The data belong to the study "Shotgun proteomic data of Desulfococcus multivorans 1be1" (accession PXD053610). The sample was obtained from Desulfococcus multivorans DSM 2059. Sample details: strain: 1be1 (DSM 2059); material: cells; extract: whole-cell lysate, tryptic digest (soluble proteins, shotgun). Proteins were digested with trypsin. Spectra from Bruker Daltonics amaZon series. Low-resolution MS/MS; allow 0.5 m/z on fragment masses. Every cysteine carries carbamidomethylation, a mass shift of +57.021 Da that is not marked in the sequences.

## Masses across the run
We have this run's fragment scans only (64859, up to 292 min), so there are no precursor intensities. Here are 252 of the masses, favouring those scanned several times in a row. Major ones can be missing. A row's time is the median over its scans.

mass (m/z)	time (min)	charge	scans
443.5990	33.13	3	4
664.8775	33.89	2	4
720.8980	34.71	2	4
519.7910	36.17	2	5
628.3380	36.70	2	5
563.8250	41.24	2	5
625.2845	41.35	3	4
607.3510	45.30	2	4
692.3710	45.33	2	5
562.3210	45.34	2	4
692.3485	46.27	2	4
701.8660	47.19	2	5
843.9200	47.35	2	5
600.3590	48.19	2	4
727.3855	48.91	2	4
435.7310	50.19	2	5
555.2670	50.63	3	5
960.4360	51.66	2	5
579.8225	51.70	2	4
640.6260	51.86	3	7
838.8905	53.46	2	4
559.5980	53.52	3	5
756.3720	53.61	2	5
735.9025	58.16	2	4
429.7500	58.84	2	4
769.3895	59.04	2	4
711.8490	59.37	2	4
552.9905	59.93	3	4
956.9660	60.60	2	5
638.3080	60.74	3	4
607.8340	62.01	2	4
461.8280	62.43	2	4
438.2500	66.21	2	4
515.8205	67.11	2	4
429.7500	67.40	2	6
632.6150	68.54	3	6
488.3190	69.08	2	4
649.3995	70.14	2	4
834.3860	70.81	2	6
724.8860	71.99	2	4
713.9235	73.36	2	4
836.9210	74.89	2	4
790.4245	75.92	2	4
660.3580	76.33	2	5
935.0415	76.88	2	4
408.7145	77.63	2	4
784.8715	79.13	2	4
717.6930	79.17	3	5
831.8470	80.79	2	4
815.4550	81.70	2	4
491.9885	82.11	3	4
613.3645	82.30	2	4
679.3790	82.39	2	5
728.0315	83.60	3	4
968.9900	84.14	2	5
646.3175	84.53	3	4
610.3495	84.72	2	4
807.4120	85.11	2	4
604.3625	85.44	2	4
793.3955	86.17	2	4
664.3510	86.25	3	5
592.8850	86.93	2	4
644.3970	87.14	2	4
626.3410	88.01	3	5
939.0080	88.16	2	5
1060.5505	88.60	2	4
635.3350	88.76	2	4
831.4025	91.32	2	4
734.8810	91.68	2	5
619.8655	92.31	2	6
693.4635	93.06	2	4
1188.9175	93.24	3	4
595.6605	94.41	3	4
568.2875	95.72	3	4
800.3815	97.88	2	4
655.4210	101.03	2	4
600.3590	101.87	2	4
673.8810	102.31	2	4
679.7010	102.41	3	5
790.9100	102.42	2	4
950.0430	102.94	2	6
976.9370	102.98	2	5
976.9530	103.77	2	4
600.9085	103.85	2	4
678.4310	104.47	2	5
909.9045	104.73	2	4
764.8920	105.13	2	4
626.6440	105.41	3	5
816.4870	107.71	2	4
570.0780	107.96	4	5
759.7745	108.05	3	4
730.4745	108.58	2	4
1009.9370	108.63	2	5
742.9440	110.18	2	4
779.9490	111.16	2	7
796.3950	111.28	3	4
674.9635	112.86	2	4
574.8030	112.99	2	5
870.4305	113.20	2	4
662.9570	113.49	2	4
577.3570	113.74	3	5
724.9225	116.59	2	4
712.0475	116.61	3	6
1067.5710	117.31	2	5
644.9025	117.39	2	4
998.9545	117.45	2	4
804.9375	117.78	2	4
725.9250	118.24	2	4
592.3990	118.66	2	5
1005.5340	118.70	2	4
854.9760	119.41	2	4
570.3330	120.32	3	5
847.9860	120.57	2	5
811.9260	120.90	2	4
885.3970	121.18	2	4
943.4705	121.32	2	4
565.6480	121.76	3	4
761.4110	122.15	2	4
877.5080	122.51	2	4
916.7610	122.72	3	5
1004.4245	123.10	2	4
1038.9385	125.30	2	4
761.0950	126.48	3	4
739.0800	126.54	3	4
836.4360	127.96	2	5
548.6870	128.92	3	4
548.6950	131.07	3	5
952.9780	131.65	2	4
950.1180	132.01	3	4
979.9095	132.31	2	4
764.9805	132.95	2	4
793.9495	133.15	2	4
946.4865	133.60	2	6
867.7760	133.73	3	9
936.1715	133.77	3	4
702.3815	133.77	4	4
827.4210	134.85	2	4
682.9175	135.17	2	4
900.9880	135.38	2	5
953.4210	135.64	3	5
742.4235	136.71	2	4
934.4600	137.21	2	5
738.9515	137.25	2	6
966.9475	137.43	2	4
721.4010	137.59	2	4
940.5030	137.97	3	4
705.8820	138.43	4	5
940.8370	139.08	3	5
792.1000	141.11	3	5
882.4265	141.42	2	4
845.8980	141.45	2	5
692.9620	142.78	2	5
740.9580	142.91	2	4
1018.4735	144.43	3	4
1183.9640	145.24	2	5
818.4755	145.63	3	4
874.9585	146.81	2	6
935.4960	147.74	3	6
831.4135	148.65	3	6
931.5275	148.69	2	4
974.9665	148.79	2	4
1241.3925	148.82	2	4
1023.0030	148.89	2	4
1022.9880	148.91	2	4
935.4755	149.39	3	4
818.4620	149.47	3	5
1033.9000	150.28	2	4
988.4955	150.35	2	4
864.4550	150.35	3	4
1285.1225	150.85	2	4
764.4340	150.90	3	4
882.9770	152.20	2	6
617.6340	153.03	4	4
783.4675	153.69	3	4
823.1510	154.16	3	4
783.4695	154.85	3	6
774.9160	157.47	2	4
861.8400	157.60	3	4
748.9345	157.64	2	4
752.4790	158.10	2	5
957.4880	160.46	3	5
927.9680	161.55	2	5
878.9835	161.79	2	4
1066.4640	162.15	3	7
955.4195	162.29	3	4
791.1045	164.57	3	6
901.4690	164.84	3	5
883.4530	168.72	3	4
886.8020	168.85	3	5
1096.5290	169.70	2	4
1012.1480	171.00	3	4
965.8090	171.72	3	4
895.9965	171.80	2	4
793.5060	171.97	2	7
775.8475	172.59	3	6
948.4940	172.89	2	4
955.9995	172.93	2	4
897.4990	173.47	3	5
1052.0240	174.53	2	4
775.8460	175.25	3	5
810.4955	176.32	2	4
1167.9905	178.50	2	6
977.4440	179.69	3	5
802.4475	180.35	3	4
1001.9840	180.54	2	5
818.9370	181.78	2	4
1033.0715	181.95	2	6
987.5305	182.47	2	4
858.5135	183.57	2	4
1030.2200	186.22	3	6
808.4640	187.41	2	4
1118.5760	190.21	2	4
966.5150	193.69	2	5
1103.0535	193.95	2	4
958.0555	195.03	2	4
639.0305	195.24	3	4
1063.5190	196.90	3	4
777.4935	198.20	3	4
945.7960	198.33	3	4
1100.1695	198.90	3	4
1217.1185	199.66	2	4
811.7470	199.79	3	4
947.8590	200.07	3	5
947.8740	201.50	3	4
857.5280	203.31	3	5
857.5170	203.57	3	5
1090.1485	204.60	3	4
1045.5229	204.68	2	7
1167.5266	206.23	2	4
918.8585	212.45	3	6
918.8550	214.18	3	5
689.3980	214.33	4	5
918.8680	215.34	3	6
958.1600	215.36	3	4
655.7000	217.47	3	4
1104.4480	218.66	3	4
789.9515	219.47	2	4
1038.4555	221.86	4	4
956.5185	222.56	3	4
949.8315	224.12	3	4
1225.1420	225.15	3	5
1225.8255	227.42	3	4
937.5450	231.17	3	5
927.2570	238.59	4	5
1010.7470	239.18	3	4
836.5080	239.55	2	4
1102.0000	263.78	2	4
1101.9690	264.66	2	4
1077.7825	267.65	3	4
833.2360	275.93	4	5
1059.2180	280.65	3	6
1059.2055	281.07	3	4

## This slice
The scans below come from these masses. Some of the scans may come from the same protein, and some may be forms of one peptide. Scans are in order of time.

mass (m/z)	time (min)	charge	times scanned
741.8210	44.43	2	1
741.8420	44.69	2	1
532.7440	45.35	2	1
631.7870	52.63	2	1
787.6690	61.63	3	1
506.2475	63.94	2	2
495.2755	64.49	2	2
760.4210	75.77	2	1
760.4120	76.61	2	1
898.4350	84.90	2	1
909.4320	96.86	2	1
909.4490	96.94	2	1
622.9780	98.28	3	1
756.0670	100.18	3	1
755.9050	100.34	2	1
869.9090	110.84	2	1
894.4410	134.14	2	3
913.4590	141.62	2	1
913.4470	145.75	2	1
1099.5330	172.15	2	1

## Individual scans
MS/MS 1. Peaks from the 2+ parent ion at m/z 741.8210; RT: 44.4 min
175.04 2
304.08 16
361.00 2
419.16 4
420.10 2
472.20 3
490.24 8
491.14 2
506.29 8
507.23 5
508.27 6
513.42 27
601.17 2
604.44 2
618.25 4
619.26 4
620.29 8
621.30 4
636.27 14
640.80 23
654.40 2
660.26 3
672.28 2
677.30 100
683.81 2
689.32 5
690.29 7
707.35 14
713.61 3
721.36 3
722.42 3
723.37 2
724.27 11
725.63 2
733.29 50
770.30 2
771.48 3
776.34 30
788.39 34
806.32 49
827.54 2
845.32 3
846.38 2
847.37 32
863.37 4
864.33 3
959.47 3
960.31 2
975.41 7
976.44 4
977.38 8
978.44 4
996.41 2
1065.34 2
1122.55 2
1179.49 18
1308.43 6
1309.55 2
Candidate: SDGTFQAVGNSDER
Reliability: confident, 99%
Other candidates: none found
Interpreted peaks: 677.30 -> y6; 733.29 -> p-H2O++; 806.32 -> b8; 788.39 -> b8-H2O; 847.37 -> y8; 776.34 -> y7; 640.80 -> y12++; 1179.49 -> b12; 304.08 -> y2; 707.35 -> b7; 636.27 -> b6; 977.38 -> b10; 506.29 -> y4; 490.24 -> b5-H2O; 620.29 -> y5; 690.29 -> b7-NH3; 975.41 -> y9; 1308.43 -> b13; 508.27 -> b5; 689.32 -> b7-H2O; 619.26 -> b6-NH3; 863.37 -> b9; 419.16 -> y3; 618.25 -> b6-H2O; 976.44 -> y9 isotope; 978.44 -> b10 isotope; 959.47 -> b10-H2O; 660.26 -> y6-NH3; 864.33 -> b9 isotope; 845.32 -> b9-H2O; 361.00 -> b4; 1309.55 -> b13 isotope

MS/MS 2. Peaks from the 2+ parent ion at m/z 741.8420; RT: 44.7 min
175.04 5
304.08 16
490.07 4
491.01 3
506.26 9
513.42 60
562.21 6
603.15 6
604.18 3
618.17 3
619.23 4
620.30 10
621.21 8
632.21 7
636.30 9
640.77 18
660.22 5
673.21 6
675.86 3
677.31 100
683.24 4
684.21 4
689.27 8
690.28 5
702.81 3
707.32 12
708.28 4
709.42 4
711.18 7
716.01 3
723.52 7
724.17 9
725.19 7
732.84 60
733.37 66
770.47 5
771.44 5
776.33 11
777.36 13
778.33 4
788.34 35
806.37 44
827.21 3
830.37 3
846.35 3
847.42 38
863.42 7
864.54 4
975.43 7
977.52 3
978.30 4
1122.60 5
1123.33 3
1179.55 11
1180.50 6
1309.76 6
The same precursor as scan 1 and at about the same time. Shared peaks include scan 1's y2, y4, y5, y6, y7, y8, y9 and y12++.
Candidate: SDGTFQAVGNSDER
Reliability: confident, 99%
Other candidates: none found
Interpreted peaks: 677.31 -> y6; 732.84 -> p-H2O++; 806.37 -> b8; 847.42 -> y8; 788.34 -> b8-H2O; 640.77 -> y12++; 304.08 -> y2; 707.32 -> b7; 1179.55 -> b12; 776.33 -> y7; 620.30 -> y5; 506.26 -> y4; 636.30 -> b6; 689.27 -> b7-H2O; 975.43 -> y9; 863.42 -> b9; 1180.50 -> b12 isotope; 1122.60 -> y10; 660.22 -> y6-NH3; 708.28 -> b7 isotope; 619.23 -> b6-NH3; 864.54 -> b9 isotope; 830.37 -> y8-NH3; 977.52 -> b10; 846.35 -> b9-NH3

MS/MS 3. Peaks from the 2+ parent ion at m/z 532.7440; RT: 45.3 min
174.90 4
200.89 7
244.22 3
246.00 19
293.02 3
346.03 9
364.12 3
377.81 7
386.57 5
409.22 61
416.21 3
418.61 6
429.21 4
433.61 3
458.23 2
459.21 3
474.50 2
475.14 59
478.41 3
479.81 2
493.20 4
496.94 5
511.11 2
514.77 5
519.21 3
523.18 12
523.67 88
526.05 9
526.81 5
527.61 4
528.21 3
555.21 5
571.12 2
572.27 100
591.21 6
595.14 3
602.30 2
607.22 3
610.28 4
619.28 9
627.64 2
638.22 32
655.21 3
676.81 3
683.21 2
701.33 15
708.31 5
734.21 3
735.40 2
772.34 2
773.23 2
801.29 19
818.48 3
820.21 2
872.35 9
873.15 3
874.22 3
Candidate: EYAEYYAR
Reliability: fairly confident, 95%
Other candidates: none found
Interpreted peaks: 572.27 -> y4; 523.67 -> p-H2O++; 409.22 -> y3; 475.14 -> b4-H2O; 638.22 -> b5-H2O; 801.29 -> b6-H2O; 246.00 -> y2; 701.33 -> y5; 346.03 -> b3-H2O; 872.35 -> b7-H2O; 555.21 -> y4-NH3; 493.20 -> b4; 364.12 -> b3; 293.02 -> b2; 772.34 -> y6; 683.21 -> y5-H2O

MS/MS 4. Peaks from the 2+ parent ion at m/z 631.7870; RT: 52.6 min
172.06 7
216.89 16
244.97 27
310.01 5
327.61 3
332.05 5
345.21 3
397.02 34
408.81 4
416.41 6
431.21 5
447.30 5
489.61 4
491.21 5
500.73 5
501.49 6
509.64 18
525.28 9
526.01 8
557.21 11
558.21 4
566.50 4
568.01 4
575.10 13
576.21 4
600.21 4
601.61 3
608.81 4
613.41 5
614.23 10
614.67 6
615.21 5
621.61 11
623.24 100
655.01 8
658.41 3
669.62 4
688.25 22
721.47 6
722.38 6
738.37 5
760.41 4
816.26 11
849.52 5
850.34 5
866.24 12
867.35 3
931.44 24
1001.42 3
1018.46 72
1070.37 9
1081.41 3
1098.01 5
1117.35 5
Candidate: MLSDQYQSYK
Reliability: confident, 99%
Other candidates: none found
Interpreted peaks: 1018.46 -> y8; 397.02 -> y3; 244.97 -> b2; 931.44 -> y7; 688.25 -> y5; 509.64 -> y8++; 216.89 -> a2; 575.10 -> b5; 866.24 -> b7; 557.21 -> b5-H2O or y9-H2O++; 816.26 -> y6; 525.28 -> y4; 310.01 -> y2; 332.05 -> b3; 576.21 -> b5 isotope; 867.35 -> b7 isotope

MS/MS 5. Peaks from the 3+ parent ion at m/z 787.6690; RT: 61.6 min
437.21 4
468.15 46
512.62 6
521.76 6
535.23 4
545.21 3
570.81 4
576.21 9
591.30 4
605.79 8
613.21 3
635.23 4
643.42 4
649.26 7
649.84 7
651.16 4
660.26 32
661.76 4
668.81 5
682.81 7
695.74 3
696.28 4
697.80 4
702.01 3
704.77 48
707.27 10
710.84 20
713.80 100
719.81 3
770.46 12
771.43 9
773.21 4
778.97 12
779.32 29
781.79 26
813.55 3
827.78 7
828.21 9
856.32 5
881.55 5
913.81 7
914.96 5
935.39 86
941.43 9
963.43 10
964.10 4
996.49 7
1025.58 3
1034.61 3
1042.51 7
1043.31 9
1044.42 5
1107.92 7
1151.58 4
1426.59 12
Candidate: NRVPEDTETPASEPMGDVCEK
Reliability: confident, 99%
Other candidates: none found
Interpreted peaks: 713.80 -> b13++; 935.39 -> y8; 704.77 -> b13-H2O++; 468.15 -> y8++; 660.26 -> y12++; 781.79 -> p-H2O+++; 710.84 -> y13++; 1426.59 -> b13; 707.27 -> y6; 963.43 -> b18++; 828.21 -> b15++; 941.43 -> b8; 576.21 -> y10++; 1043.31 -> b19++; 605.79 -> b11++; 1042.51 -> b9; 996.49 -> y18++; 1107.92 -> b20++; 649.26 -> b12++; 913.81 -> b17++; 521.76 -> b9++; 856.32 -> b16++; 535.23 -> y4; 1151.58 -> y10

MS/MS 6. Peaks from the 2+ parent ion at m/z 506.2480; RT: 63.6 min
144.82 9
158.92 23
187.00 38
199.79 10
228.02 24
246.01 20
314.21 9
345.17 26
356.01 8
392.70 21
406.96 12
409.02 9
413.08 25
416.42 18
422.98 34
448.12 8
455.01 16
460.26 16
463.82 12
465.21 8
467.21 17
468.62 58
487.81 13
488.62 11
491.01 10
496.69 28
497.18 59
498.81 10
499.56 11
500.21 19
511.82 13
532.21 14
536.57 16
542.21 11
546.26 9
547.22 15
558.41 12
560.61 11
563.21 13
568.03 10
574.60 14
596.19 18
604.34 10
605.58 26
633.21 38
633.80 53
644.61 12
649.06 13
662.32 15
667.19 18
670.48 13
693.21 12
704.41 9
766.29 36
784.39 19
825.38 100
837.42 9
Candidate: SVYDMAVAR
Reliability: confident, 99%
Other candidates: none found
Interpreted peaks: 825.38 -> y7; 497.18 -> p-H2O++; 187.00 -> b2; 766.29 -> b7; 345.17 -> y3; 246.01 -> y2; 667.19 -> b6; 596.19 -> b5; 662.32 -> y6; 547.22 -> y5; 837.42 -> b8; 465.21 -> b4

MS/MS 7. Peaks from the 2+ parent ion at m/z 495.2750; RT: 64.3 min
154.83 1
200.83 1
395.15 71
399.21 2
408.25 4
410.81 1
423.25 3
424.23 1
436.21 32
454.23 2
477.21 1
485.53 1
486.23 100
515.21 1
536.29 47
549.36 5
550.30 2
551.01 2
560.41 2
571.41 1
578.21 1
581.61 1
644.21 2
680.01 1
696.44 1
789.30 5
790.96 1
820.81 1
Candidate: EAPGVIFEK
Reliability: leaning, 70%
Other candidates: none found
Interpreted peaks: 486.23 -> p-H2O++; 395.15 -> y7++; 536.29 -> y4; 436.21 -> b5-H2O; 549.36 -> b6-H2O; 789.30 -> y7; 423.25 -> y3; 454.23 -> b5; 550.30 -> b6-H2O isotope

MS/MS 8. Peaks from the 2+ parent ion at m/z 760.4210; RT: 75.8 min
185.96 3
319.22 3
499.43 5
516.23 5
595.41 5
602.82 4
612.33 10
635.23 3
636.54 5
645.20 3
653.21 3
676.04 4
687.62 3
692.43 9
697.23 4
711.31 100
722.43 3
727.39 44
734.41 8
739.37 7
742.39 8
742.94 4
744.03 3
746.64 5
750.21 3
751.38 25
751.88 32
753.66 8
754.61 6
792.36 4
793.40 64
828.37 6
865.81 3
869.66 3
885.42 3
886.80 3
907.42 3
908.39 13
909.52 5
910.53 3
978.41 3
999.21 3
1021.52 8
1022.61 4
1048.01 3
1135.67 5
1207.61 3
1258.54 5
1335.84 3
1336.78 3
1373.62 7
Candidate: GKAELIDTGPLYDK
Reliability: confident, 99%
Other candidates: none found
Interpreted peaks: 793.40 -> y7; 727.39 -> b7; 751.38 -> p-H2O++; 908.39 -> y8; 612.33 -> b6; 692.43 -> y6; 1021.52 -> y9; 1373.62 -> b13; 828.37 -> b8; 595.41 -> b6-NH3; 1258.54 -> b12; 909.52 -> y8 isotope; 1022.61 -> y9 isotope; 635.23 -> y5; 885.42 -> b9; 185.96 -> b2

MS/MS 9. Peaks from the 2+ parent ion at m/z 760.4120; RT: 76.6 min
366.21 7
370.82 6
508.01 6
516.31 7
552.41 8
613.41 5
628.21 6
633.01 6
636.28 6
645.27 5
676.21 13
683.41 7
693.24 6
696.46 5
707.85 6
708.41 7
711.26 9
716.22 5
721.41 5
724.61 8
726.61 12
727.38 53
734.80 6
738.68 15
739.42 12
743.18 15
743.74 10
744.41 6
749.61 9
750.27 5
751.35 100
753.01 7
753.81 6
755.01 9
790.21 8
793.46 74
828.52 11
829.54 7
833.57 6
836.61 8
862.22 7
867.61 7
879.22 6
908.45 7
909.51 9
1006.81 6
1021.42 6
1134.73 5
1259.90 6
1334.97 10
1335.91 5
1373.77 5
Same precursor as scan 8. The peaks in common include scan 8's b7, b8, b13, y7, y8 and y9.
Candidate: GKAELIDTGPLYDK
Reliability: confident, 99%
Other candidates: none found
Interpreted peaks: 751.35 -> p-H2O++; 793.46 -> y7; 727.38 -> b7; 828.52 -> b8; 1334.97 -> y12; 829.54 -> b8 isotope; 867.61 -> b9-H2O; 908.45 -> y8; 1021.42 -> y9; 1373.77 -> b13; 1134.73 -> y10; 1335.91 -> y12 isotope

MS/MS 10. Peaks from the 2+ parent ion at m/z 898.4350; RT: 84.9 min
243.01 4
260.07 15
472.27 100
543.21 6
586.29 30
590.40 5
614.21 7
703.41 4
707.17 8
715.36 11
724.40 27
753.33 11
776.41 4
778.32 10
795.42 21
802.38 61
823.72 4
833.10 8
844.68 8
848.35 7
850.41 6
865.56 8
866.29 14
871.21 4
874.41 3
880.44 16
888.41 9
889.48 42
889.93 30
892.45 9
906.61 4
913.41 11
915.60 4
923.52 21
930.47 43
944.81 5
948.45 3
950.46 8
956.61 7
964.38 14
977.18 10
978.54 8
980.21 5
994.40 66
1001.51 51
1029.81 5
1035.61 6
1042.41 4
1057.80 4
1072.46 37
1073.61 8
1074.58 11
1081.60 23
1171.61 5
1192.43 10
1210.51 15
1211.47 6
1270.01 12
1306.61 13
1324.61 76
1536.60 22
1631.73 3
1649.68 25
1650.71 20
Candidate: AFYENVAAQSENPDIK
Reliability: confident, 99%
Other candidates: none found
Interpreted peaks: 472.27 -> y4; 1324.61 -> b12; 994.40 -> b9; 802.38 -> y7; 1001.51 -> y9; 930.47 -> y8; 889.48 -> p-H2O++; 1072.46 -> y10; 586.29 -> y5; 724.40 -> b6; 1649.68 -> b15; 1081.60 -> b10; 1536.60 -> b14; 795.42 -> b7; 1650.71 -> b15 isotope; 1210.51 -> b11; 260.07 -> y2; 866.29 -> b8; 1306.61 -> b12-H2O; 715.36 -> y6; 913.41 -> y8-NH3; 778.32 -> b7-NH3; 1192.43 -> b11-H2O; 707.17 -> b6-NH3; 1073.61 -> y10 isotope; 848.35 -> b8-H2O; 1211.47 -> b11 isotope; 1171.61 -> y11; 1631.73 -> b15-H2O

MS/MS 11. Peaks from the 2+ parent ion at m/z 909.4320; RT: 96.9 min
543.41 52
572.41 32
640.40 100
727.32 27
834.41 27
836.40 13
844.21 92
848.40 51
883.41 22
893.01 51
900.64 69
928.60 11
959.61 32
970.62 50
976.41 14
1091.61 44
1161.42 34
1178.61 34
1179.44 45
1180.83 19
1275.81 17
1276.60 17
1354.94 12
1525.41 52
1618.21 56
Candidate: ITVEEIYDQSPGPNAGK
Reliability: fairly confident, 90%
Other candidates: none found
Interpreted peaks: 640.40 -> y7; 900.64 -> p-H2O++; 543.41 -> y6; 848.40 -> b7; 970.62 -> y10; 1091.61 -> b9; 1178.61 -> b10; 572.41 -> b5; 727.32 -> y8; 1275.81 -> b11

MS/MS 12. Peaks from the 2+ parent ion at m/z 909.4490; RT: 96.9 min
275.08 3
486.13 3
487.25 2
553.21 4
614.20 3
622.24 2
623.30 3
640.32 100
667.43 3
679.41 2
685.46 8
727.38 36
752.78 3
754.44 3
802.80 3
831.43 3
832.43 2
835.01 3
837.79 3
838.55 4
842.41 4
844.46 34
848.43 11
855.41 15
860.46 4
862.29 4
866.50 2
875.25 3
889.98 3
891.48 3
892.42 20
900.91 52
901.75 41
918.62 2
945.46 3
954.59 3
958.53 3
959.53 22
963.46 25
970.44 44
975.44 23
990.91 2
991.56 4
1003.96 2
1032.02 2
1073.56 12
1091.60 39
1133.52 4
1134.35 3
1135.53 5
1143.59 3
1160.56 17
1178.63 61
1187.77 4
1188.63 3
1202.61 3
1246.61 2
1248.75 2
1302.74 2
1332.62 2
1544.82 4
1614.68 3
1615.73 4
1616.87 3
The same precursor as scan 11 and at about the same time. Recurring here: that scan's b7, b9, b10, y7, y8 and y10.
Candidate: ITVEEIYDQSPGPNAGK
Reliability: confident, 99%
Other candidates: none found
Interpreted peaks: 640.32 -> y7; 1178.63 -> b10; 900.91 -> p-H2O++; 970.44 -> y10; 1091.60 -> b9; 727.38 -> y8; 963.46 -> b8; 1160.56 -> b10-H2O; 855.41 -> y9; 1073.56 -> b9-H2O; 848.43 -> b7; 685.46 -> b6; 1133.52 -> y11; 667.43 -> b6-H2O; 752.78 -> y14++; 623.30 -> y7-NH3; 945.46 -> b8-H2O; 1614.68 -> b15; 831.43 -> b7-NH3; 275.08 -> y3; 1134.35 -> y11 isotope; 1246.61 -> y12; 1332.62 -> b12; 622.24 -> y7-H2O

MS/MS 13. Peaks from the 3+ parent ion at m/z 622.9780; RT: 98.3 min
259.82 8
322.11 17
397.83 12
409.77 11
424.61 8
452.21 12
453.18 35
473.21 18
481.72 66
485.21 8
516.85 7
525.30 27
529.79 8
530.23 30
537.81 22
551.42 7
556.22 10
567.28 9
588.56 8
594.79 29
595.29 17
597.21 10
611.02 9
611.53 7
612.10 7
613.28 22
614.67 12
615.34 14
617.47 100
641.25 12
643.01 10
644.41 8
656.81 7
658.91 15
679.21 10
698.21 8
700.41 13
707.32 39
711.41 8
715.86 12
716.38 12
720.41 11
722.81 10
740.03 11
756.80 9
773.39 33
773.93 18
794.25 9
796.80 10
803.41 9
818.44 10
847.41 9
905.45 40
Candidate: KIIVCGFSPADQNDFR
Reliability: confident, 99%
Other candidates: none found
Interpreted peaks: 481.72 -> y8++; 905.45 -> b8; 707.32 -> y12++; 453.18 -> b8++; 773.39 -> b14++; 594.79 -> b11++; 525.30 -> y9++; 322.11 -> y2; 658.91 -> b12++; 397.83 -> y6++; 715.86 -> b13++; 409.77 -> b7++; 818.44 -> b7; 679.21 -> y5; 794.25 -> y6; 756.80 -> y13++; 551.42 -> y4

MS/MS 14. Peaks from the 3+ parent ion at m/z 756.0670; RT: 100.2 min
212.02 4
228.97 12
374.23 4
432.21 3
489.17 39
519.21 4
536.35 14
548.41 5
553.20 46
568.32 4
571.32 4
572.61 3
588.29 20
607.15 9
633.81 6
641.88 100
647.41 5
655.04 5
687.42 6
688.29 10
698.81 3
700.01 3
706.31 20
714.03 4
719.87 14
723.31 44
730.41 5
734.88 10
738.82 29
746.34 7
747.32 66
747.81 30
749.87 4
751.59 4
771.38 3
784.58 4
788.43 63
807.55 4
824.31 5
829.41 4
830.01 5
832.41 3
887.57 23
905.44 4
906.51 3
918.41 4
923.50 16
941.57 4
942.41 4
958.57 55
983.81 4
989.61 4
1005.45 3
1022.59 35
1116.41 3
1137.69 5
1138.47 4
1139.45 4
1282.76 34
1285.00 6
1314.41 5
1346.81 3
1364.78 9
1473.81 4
Candidate: TRDNLRNNPNIAVTVVDLNK
Reliability: confident, 99%
Other candidates: none found
Interpreted peaks: 641.88 -> y12++; 788.43 -> y7; 958.57 -> y9; 489.17 -> y4; 1282.76 -> y12; 887.57 -> y8; 588.29 -> y5; 536.35 -> y10++; 687.42 -> y6; 655.04 -> b11++; 571.32 -> y5-NH3; 941.57 -> y9-NH3; 374.23 -> y3; 771.38 -> y7-NH3; 698.81 -> y13++

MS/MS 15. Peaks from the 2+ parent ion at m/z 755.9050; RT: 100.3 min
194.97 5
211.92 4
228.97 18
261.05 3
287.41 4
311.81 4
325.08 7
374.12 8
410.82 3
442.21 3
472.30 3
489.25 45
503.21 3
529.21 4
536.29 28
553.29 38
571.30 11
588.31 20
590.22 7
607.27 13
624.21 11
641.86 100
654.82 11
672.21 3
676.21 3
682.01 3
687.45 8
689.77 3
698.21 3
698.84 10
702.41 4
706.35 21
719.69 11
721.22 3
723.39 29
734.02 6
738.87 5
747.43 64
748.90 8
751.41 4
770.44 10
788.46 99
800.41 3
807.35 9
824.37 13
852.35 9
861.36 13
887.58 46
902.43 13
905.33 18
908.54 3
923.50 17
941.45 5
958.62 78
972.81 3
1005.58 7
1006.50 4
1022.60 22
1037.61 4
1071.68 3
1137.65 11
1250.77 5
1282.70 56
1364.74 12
Against scan 14, this peptide measures about 755.38 Da lighter. The peaks in common include scan 14's y5, y6, y7, y8, y9, y12, y12++ and y13++.
Candidate: NNPNIAVTVVDLNK
Reliability: confident, 99%
Other candidates: none found
Interpreted peaks: 641.86 -> y12++; 788.46 -> y7; 958.62 -> y9; 1282.70 -> y12; 887.58 -> y8; 489.25 -> y4; 553.29 -> b5; 723.39 -> b7; 536.29 -> b5-NH3; 1022.60 -> b10; 706.35 -> b7-NH3; 588.31 -> y5; 228.97 -> b2; 923.50 -> b9; 607.27 -> b6-NH3; 824.37 -> b8; 1364.74 -> b13; 571.30 -> y5-NH3; 1137.65 -> b11; 624.21 -> b6; 770.44 -> y7-H2O; 698.84 -> y13++; 807.35 -> b8-NH3; 687.45 -> y6; 374.12 -> y3; 1005.58 -> b10-NH3; 1250.77 -> b12; 941.45 -> y9-NH3; 1006.50 -> b10-NH3 isotope; 1071.68 -> y10; 472.30 -> y4-NH3; 261.05 -> y2

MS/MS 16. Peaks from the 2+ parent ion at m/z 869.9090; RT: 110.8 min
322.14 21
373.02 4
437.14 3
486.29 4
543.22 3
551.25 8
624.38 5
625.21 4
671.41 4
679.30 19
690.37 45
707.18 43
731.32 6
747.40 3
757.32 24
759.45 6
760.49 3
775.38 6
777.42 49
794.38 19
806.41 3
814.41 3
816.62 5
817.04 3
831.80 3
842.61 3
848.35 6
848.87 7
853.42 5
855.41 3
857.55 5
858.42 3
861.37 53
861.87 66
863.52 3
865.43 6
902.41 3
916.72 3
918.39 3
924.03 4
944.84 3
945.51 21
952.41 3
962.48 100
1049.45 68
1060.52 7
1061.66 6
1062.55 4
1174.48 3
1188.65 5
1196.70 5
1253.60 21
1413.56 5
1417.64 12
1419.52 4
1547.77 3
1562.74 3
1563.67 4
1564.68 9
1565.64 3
Compared with scan 13, the neutral mass is about 128.11 Da lighter. The peaks in common include that scan's y2, y4, y5, y6 and y12++. Moved by the same mass: that scan's b7 to 690.37 (b6 here), b8 to 777.42 (b7 here).
Candidate: IIVCGFSPADQNDFR
Reliability: confident, 99%
Other candidates: none found
Interpreted peaks: 962.48 -> y8; 1049.45 -> y9; 861.87 -> p-NH3++; 861.37 -> p-H2O++; 777.42 -> b7; 690.37 -> b6; 707.18 -> y12++; 757.32 -> y13++; 322.14 -> y2; 945.51 -> b9; 1253.60 -> y11; 794.38 -> y6; 679.30 -> y5; 1417.64 -> b13; 1564.68 -> b14; 551.25 -> y4; 1060.52 -> b10; 865.43 -> y7; 759.45 -> b7-H2O; 848.35 -> y7-NH3; 1413.56 -> y12; 1188.65 -> b11; 486.29 -> b4; 760.49 -> b7-H2O isotope; 437.14 -> y3; 1565.64 -> b14 isotope; 1547.77 -> b14-NH3; 543.22 -> b5

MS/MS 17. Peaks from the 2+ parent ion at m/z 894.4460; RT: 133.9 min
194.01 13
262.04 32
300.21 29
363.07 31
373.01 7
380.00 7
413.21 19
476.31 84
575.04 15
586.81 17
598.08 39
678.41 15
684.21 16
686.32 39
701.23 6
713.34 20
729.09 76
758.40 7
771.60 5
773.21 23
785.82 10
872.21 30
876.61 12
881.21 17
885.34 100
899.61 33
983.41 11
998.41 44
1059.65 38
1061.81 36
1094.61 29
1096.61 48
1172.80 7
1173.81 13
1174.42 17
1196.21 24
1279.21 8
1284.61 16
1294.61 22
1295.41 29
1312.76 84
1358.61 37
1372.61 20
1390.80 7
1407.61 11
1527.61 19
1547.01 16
Candidate: ENGEWICNPLVITDK
Reliability: confident, 99%
Other candidates: none found
Interpreted peaks: 885.34 -> p-H2O++; 476.31 -> y4; 1312.76 -> b11; 729.09 -> b6; 598.08 -> b5-H2O; 1059.65 -> y9; 1358.61 -> y11; 899.61 -> y8; 262.04 -> y2; 363.07 -> y3; 872.21 -> b7-NH3; 1295.41 -> b11-NH3; 773.21 -> y13++; 1294.61 -> b11-H2O; 1527.61 -> y13-NH3; 413.21 -> b4-NH3; 586.81 -> y10++; 1284.61 -> a11; 575.04 -> y5; 1407.61 -> b12-H2O; 1172.80 -> y10; 701.23 -> a6

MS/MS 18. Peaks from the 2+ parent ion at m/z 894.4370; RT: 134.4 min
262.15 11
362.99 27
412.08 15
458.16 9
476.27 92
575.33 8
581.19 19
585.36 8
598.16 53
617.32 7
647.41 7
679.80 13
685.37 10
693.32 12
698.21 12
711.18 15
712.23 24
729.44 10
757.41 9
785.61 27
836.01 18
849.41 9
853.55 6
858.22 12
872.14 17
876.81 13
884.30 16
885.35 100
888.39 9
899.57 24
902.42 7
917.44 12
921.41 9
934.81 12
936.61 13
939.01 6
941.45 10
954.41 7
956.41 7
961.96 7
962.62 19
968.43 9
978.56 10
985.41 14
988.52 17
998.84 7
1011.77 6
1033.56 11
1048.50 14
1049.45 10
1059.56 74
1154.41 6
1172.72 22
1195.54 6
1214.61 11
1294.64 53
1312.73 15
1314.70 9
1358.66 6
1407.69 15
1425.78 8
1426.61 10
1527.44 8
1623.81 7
The same precursor as scan 17. The peaks in common include scan 17's b11, y2, y4, y5, y8, y9, y10 and y11.
Candidate: ENGEWICNPLVITDK
Reliability: confident, 99%
Other candidates: none found
Interpreted peaks: 885.35 -> p-H2O++; 476.27 -> y4; 1059.56 -> y9; 598.16 -> b5-H2O; 1294.64 -> b11-H2O; 785.61 -> y7; 899.57 -> y8; 712.23 -> b6-NH3; 1172.72 -> y10; 1407.69 -> b12-H2O; 1312.73 -> b11; 985.41 -> b8-H2O; 262.15 -> y2; 729.44 -> b6; 575.33 -> y5; 1425.78 -> b12; 1623.81 -> b14-H2O; 1358.66 -> y11; 1195.54 -> b10-H2O

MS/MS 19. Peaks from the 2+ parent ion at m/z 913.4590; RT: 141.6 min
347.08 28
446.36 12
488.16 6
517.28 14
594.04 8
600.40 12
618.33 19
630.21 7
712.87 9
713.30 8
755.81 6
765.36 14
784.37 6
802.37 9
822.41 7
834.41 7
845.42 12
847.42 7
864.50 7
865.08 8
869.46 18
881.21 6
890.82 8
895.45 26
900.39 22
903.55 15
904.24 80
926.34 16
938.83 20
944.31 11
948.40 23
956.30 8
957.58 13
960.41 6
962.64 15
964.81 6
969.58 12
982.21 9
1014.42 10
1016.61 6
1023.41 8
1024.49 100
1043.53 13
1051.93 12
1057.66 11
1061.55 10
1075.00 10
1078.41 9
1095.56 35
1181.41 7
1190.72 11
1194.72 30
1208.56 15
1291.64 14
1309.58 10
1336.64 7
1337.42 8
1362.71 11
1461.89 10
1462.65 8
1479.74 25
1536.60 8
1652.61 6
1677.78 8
Candidate: ASADTSVVACVFTAVGDR
Reliability: confident, 99%
Other candidates: none found
Interpreted peaks: 1024.49 -> y9; 904.24 -> p-H2O++; 1095.56 -> y10; 1194.72 -> y11; 347.08 -> y3; 1479.74 -> b15; 618.33 -> y6; 1208.56 -> b12; 1291.64 -> b13-H2O; 517.28 -> y5; 765.36 -> y7; 1043.53 -> b11-H2O; 446.36 -> y4 or b5; 600.40 -> y6-H2O; 1362.71 -> y13-H2O or b14-H2O; 1061.55 -> b11; 1309.58 -> b13; 802.37 -> b9; 713.30 -> b8-H2O; 847.42 -> y8-NH3; 864.50 -> y8; 834.41 -> y16++; 784.37 -> b9-H2O

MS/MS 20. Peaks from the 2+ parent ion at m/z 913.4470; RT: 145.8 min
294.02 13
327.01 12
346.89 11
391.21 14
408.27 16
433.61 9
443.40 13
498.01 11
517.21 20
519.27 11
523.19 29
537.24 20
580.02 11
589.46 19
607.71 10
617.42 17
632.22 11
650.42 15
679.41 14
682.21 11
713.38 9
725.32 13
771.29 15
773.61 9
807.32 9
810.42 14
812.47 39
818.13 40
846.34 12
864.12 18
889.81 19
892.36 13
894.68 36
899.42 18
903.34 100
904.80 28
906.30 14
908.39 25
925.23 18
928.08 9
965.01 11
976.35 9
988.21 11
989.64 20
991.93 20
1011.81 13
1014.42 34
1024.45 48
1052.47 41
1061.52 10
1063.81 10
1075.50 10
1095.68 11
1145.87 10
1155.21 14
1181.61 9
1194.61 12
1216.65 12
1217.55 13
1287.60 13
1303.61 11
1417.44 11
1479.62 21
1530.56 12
Same precursor as scan 19, but 4 min later. Shared peaks include that scan's b11, b15, y3, y5, y9, y10 and y11.
Candidate: ASADTSVVACVFTAVGDR
Reliability: fairly confident, 90%
Other candidates: none found
Interpreted peaks: 1024.45 -> y9; 1479.62 -> b15; 517.21 -> y5; 327.01 -> b4-H2O; 846.34 -> y8-H2O; 1194.61 -> y11; 346.89 -> y3; 632.22 -> b7; 1095.68 -> y10; 1061.52 -> b11; 713.38 -> b8-H2O

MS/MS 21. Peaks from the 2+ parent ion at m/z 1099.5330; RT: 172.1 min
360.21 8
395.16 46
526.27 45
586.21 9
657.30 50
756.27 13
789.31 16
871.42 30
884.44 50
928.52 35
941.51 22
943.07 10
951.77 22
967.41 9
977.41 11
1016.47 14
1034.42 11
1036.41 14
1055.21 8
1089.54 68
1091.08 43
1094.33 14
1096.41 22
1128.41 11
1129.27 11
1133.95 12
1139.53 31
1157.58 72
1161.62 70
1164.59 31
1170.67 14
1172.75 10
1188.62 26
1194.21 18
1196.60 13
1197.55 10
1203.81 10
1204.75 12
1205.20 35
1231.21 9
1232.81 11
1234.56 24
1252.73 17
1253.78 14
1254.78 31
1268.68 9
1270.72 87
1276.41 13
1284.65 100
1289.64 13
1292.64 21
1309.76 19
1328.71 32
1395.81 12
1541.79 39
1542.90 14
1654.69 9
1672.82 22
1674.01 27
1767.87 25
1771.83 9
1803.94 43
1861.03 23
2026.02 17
Candidate: TVILSGLTENELGDVMMGYR
Reliability: confident, 99%
Other candidates: none found
Interpreted peaks: 1284.65 -> y11; 1270.72 -> b12; 1157.58 -> b11; 657.30 -> y5; 395.16 -> y3; 526.27 -> y4; 1803.94 -> b17; 1541.79 -> b15; 928.52 -> y8; 1139.53 -> b11-H2O; 871.42 -> y7; 1674.01 -> b16 isotope; 1861.03 -> b18; 1672.82 -> b16; 1309.76 -> b13-H2O; 1252.73 -> b12-H2O; 1170.67 -> y10; 1253.78 -> b12-H2O isotope; 1542.90 -> b15 isotope; 756.27 -> y6; 943.07 -> y17++; 1771.83 -> y16

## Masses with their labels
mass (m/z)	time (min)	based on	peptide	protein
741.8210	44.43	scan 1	SDGTFQAVGNSDER	Putative conserved protein UCP014543 (S7V5D5)
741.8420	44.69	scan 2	SDGTFQAVGNSDER	Putative conserved protein UCP014543 (S7V5D5)
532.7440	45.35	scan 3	EYAEYYAR	6-oxocyclohex-1-ene-1-carbonyl-CoA hydratase (S7U671)
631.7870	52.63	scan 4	MLSDQYQSYK	Rubrerythrin (S7TC72)
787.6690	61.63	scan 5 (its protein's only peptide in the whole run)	NRVPEDTETPASEPMGDVCEK	Uncharacterized protein (S7TDA7) (rests on one peptide)
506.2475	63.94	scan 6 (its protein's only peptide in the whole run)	SVYDMAVAR	Uncharacterized protein (S7TX39) (rests on one peptide)
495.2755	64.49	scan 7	EAPGVIFEK (uncertain)	6-oxocyclohex-1-ene-1-carbonyl-CoA hydratase (S7U671), if the peptide is right
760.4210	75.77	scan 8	GKAELIDTGPLYDK	Pyridoxamine 5-phosphate oxidase-related FMN-binding protein (S7UTC6)
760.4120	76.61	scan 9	GKAELIDTGPLYDK	Pyridoxamine 5-phosphate oxidase-related FMN-binding protein (S7UTC6)
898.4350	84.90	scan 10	AFYENVAAQSENPDIK	Rubrerythrin (S7TC72)
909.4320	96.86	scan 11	ITVEEIYDQSPGPNAGK	Pyridoxamine 5-phosphate oxidase-related FMN-binding protein (S7UTC6)
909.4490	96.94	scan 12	ITVEEIYDQSPGPNAGK	Pyridoxamine 5-phosphate oxidase-related FMN-binding protein (S7UTC6)
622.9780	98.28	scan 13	KIIVCGFSPADQNDFR	Putative conserved protein UCP014543 (S7V5D5)
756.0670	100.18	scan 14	TRDNLRNNPNIAVTVVDLNK	Pyridoxamine 5-phosphate oxidase-related FMN-binding protein (S7UTC6)
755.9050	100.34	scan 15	NNPNIAVTVVDLNK	Pyridoxamine 5-phosphate oxidase-related FMN-binding protein (S7UTC6)
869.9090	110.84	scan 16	IIVCGFSPADQNDFR	Putative conserved protein UCP014543 (S7V5D5)
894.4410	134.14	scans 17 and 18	ENGEWICNPLVITDK	6-oxocyclohex-1-ene-1-carbonyl-CoA hydratase (S7U671)
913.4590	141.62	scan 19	ASADTSVVACVFTAVGDR	6-oxocyclohex-1-ene-1-carbonyl-CoA hydratase (S7U671)
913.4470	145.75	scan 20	ASADTSVVACVFTAVGDR	6-oxocyclohex-1-ene-1-carbonyl-CoA hydratase (S7U671)
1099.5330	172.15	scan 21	TVILSGLTENELGDVMMGYR	Putative conserved protein UCP014543 (S7V5D5)

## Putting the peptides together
- Scans 1, 2, 13, 16 and 21: 4 peptides of Putative conserved protein UCP014543 (dsmv_1868, S7V5D5). These scans cover residues 2-15, 21-36 and 82-101 of its 143 residues.
- Scans 3, 17, 18, 19 and 20: 3 peptides of 6-oxocyclohex-1-ene-1-carbonyl-CoA hydratase (dsmv_3737, S7U671). These scans cover residues 80-97, 107-114 and 228-242 of its 377 residues. Scan 7 may belong here too.
- Scans 4 and 10: 2 peptides of Rubrerythrin (dsmv_3362, S7TC72). These scans cover residues 22-37 and 53-62 of its 166 residues.
- Scans 8, 9, 11, 12, 14 and 15: 4 peptides of Pyridoxamine 5-phosphate oxidase-related FMN-binding protein (dsmv_3082, S7UTC6). These scans cover residues 55-74, 82-95 and 116-132 of its 135 residues.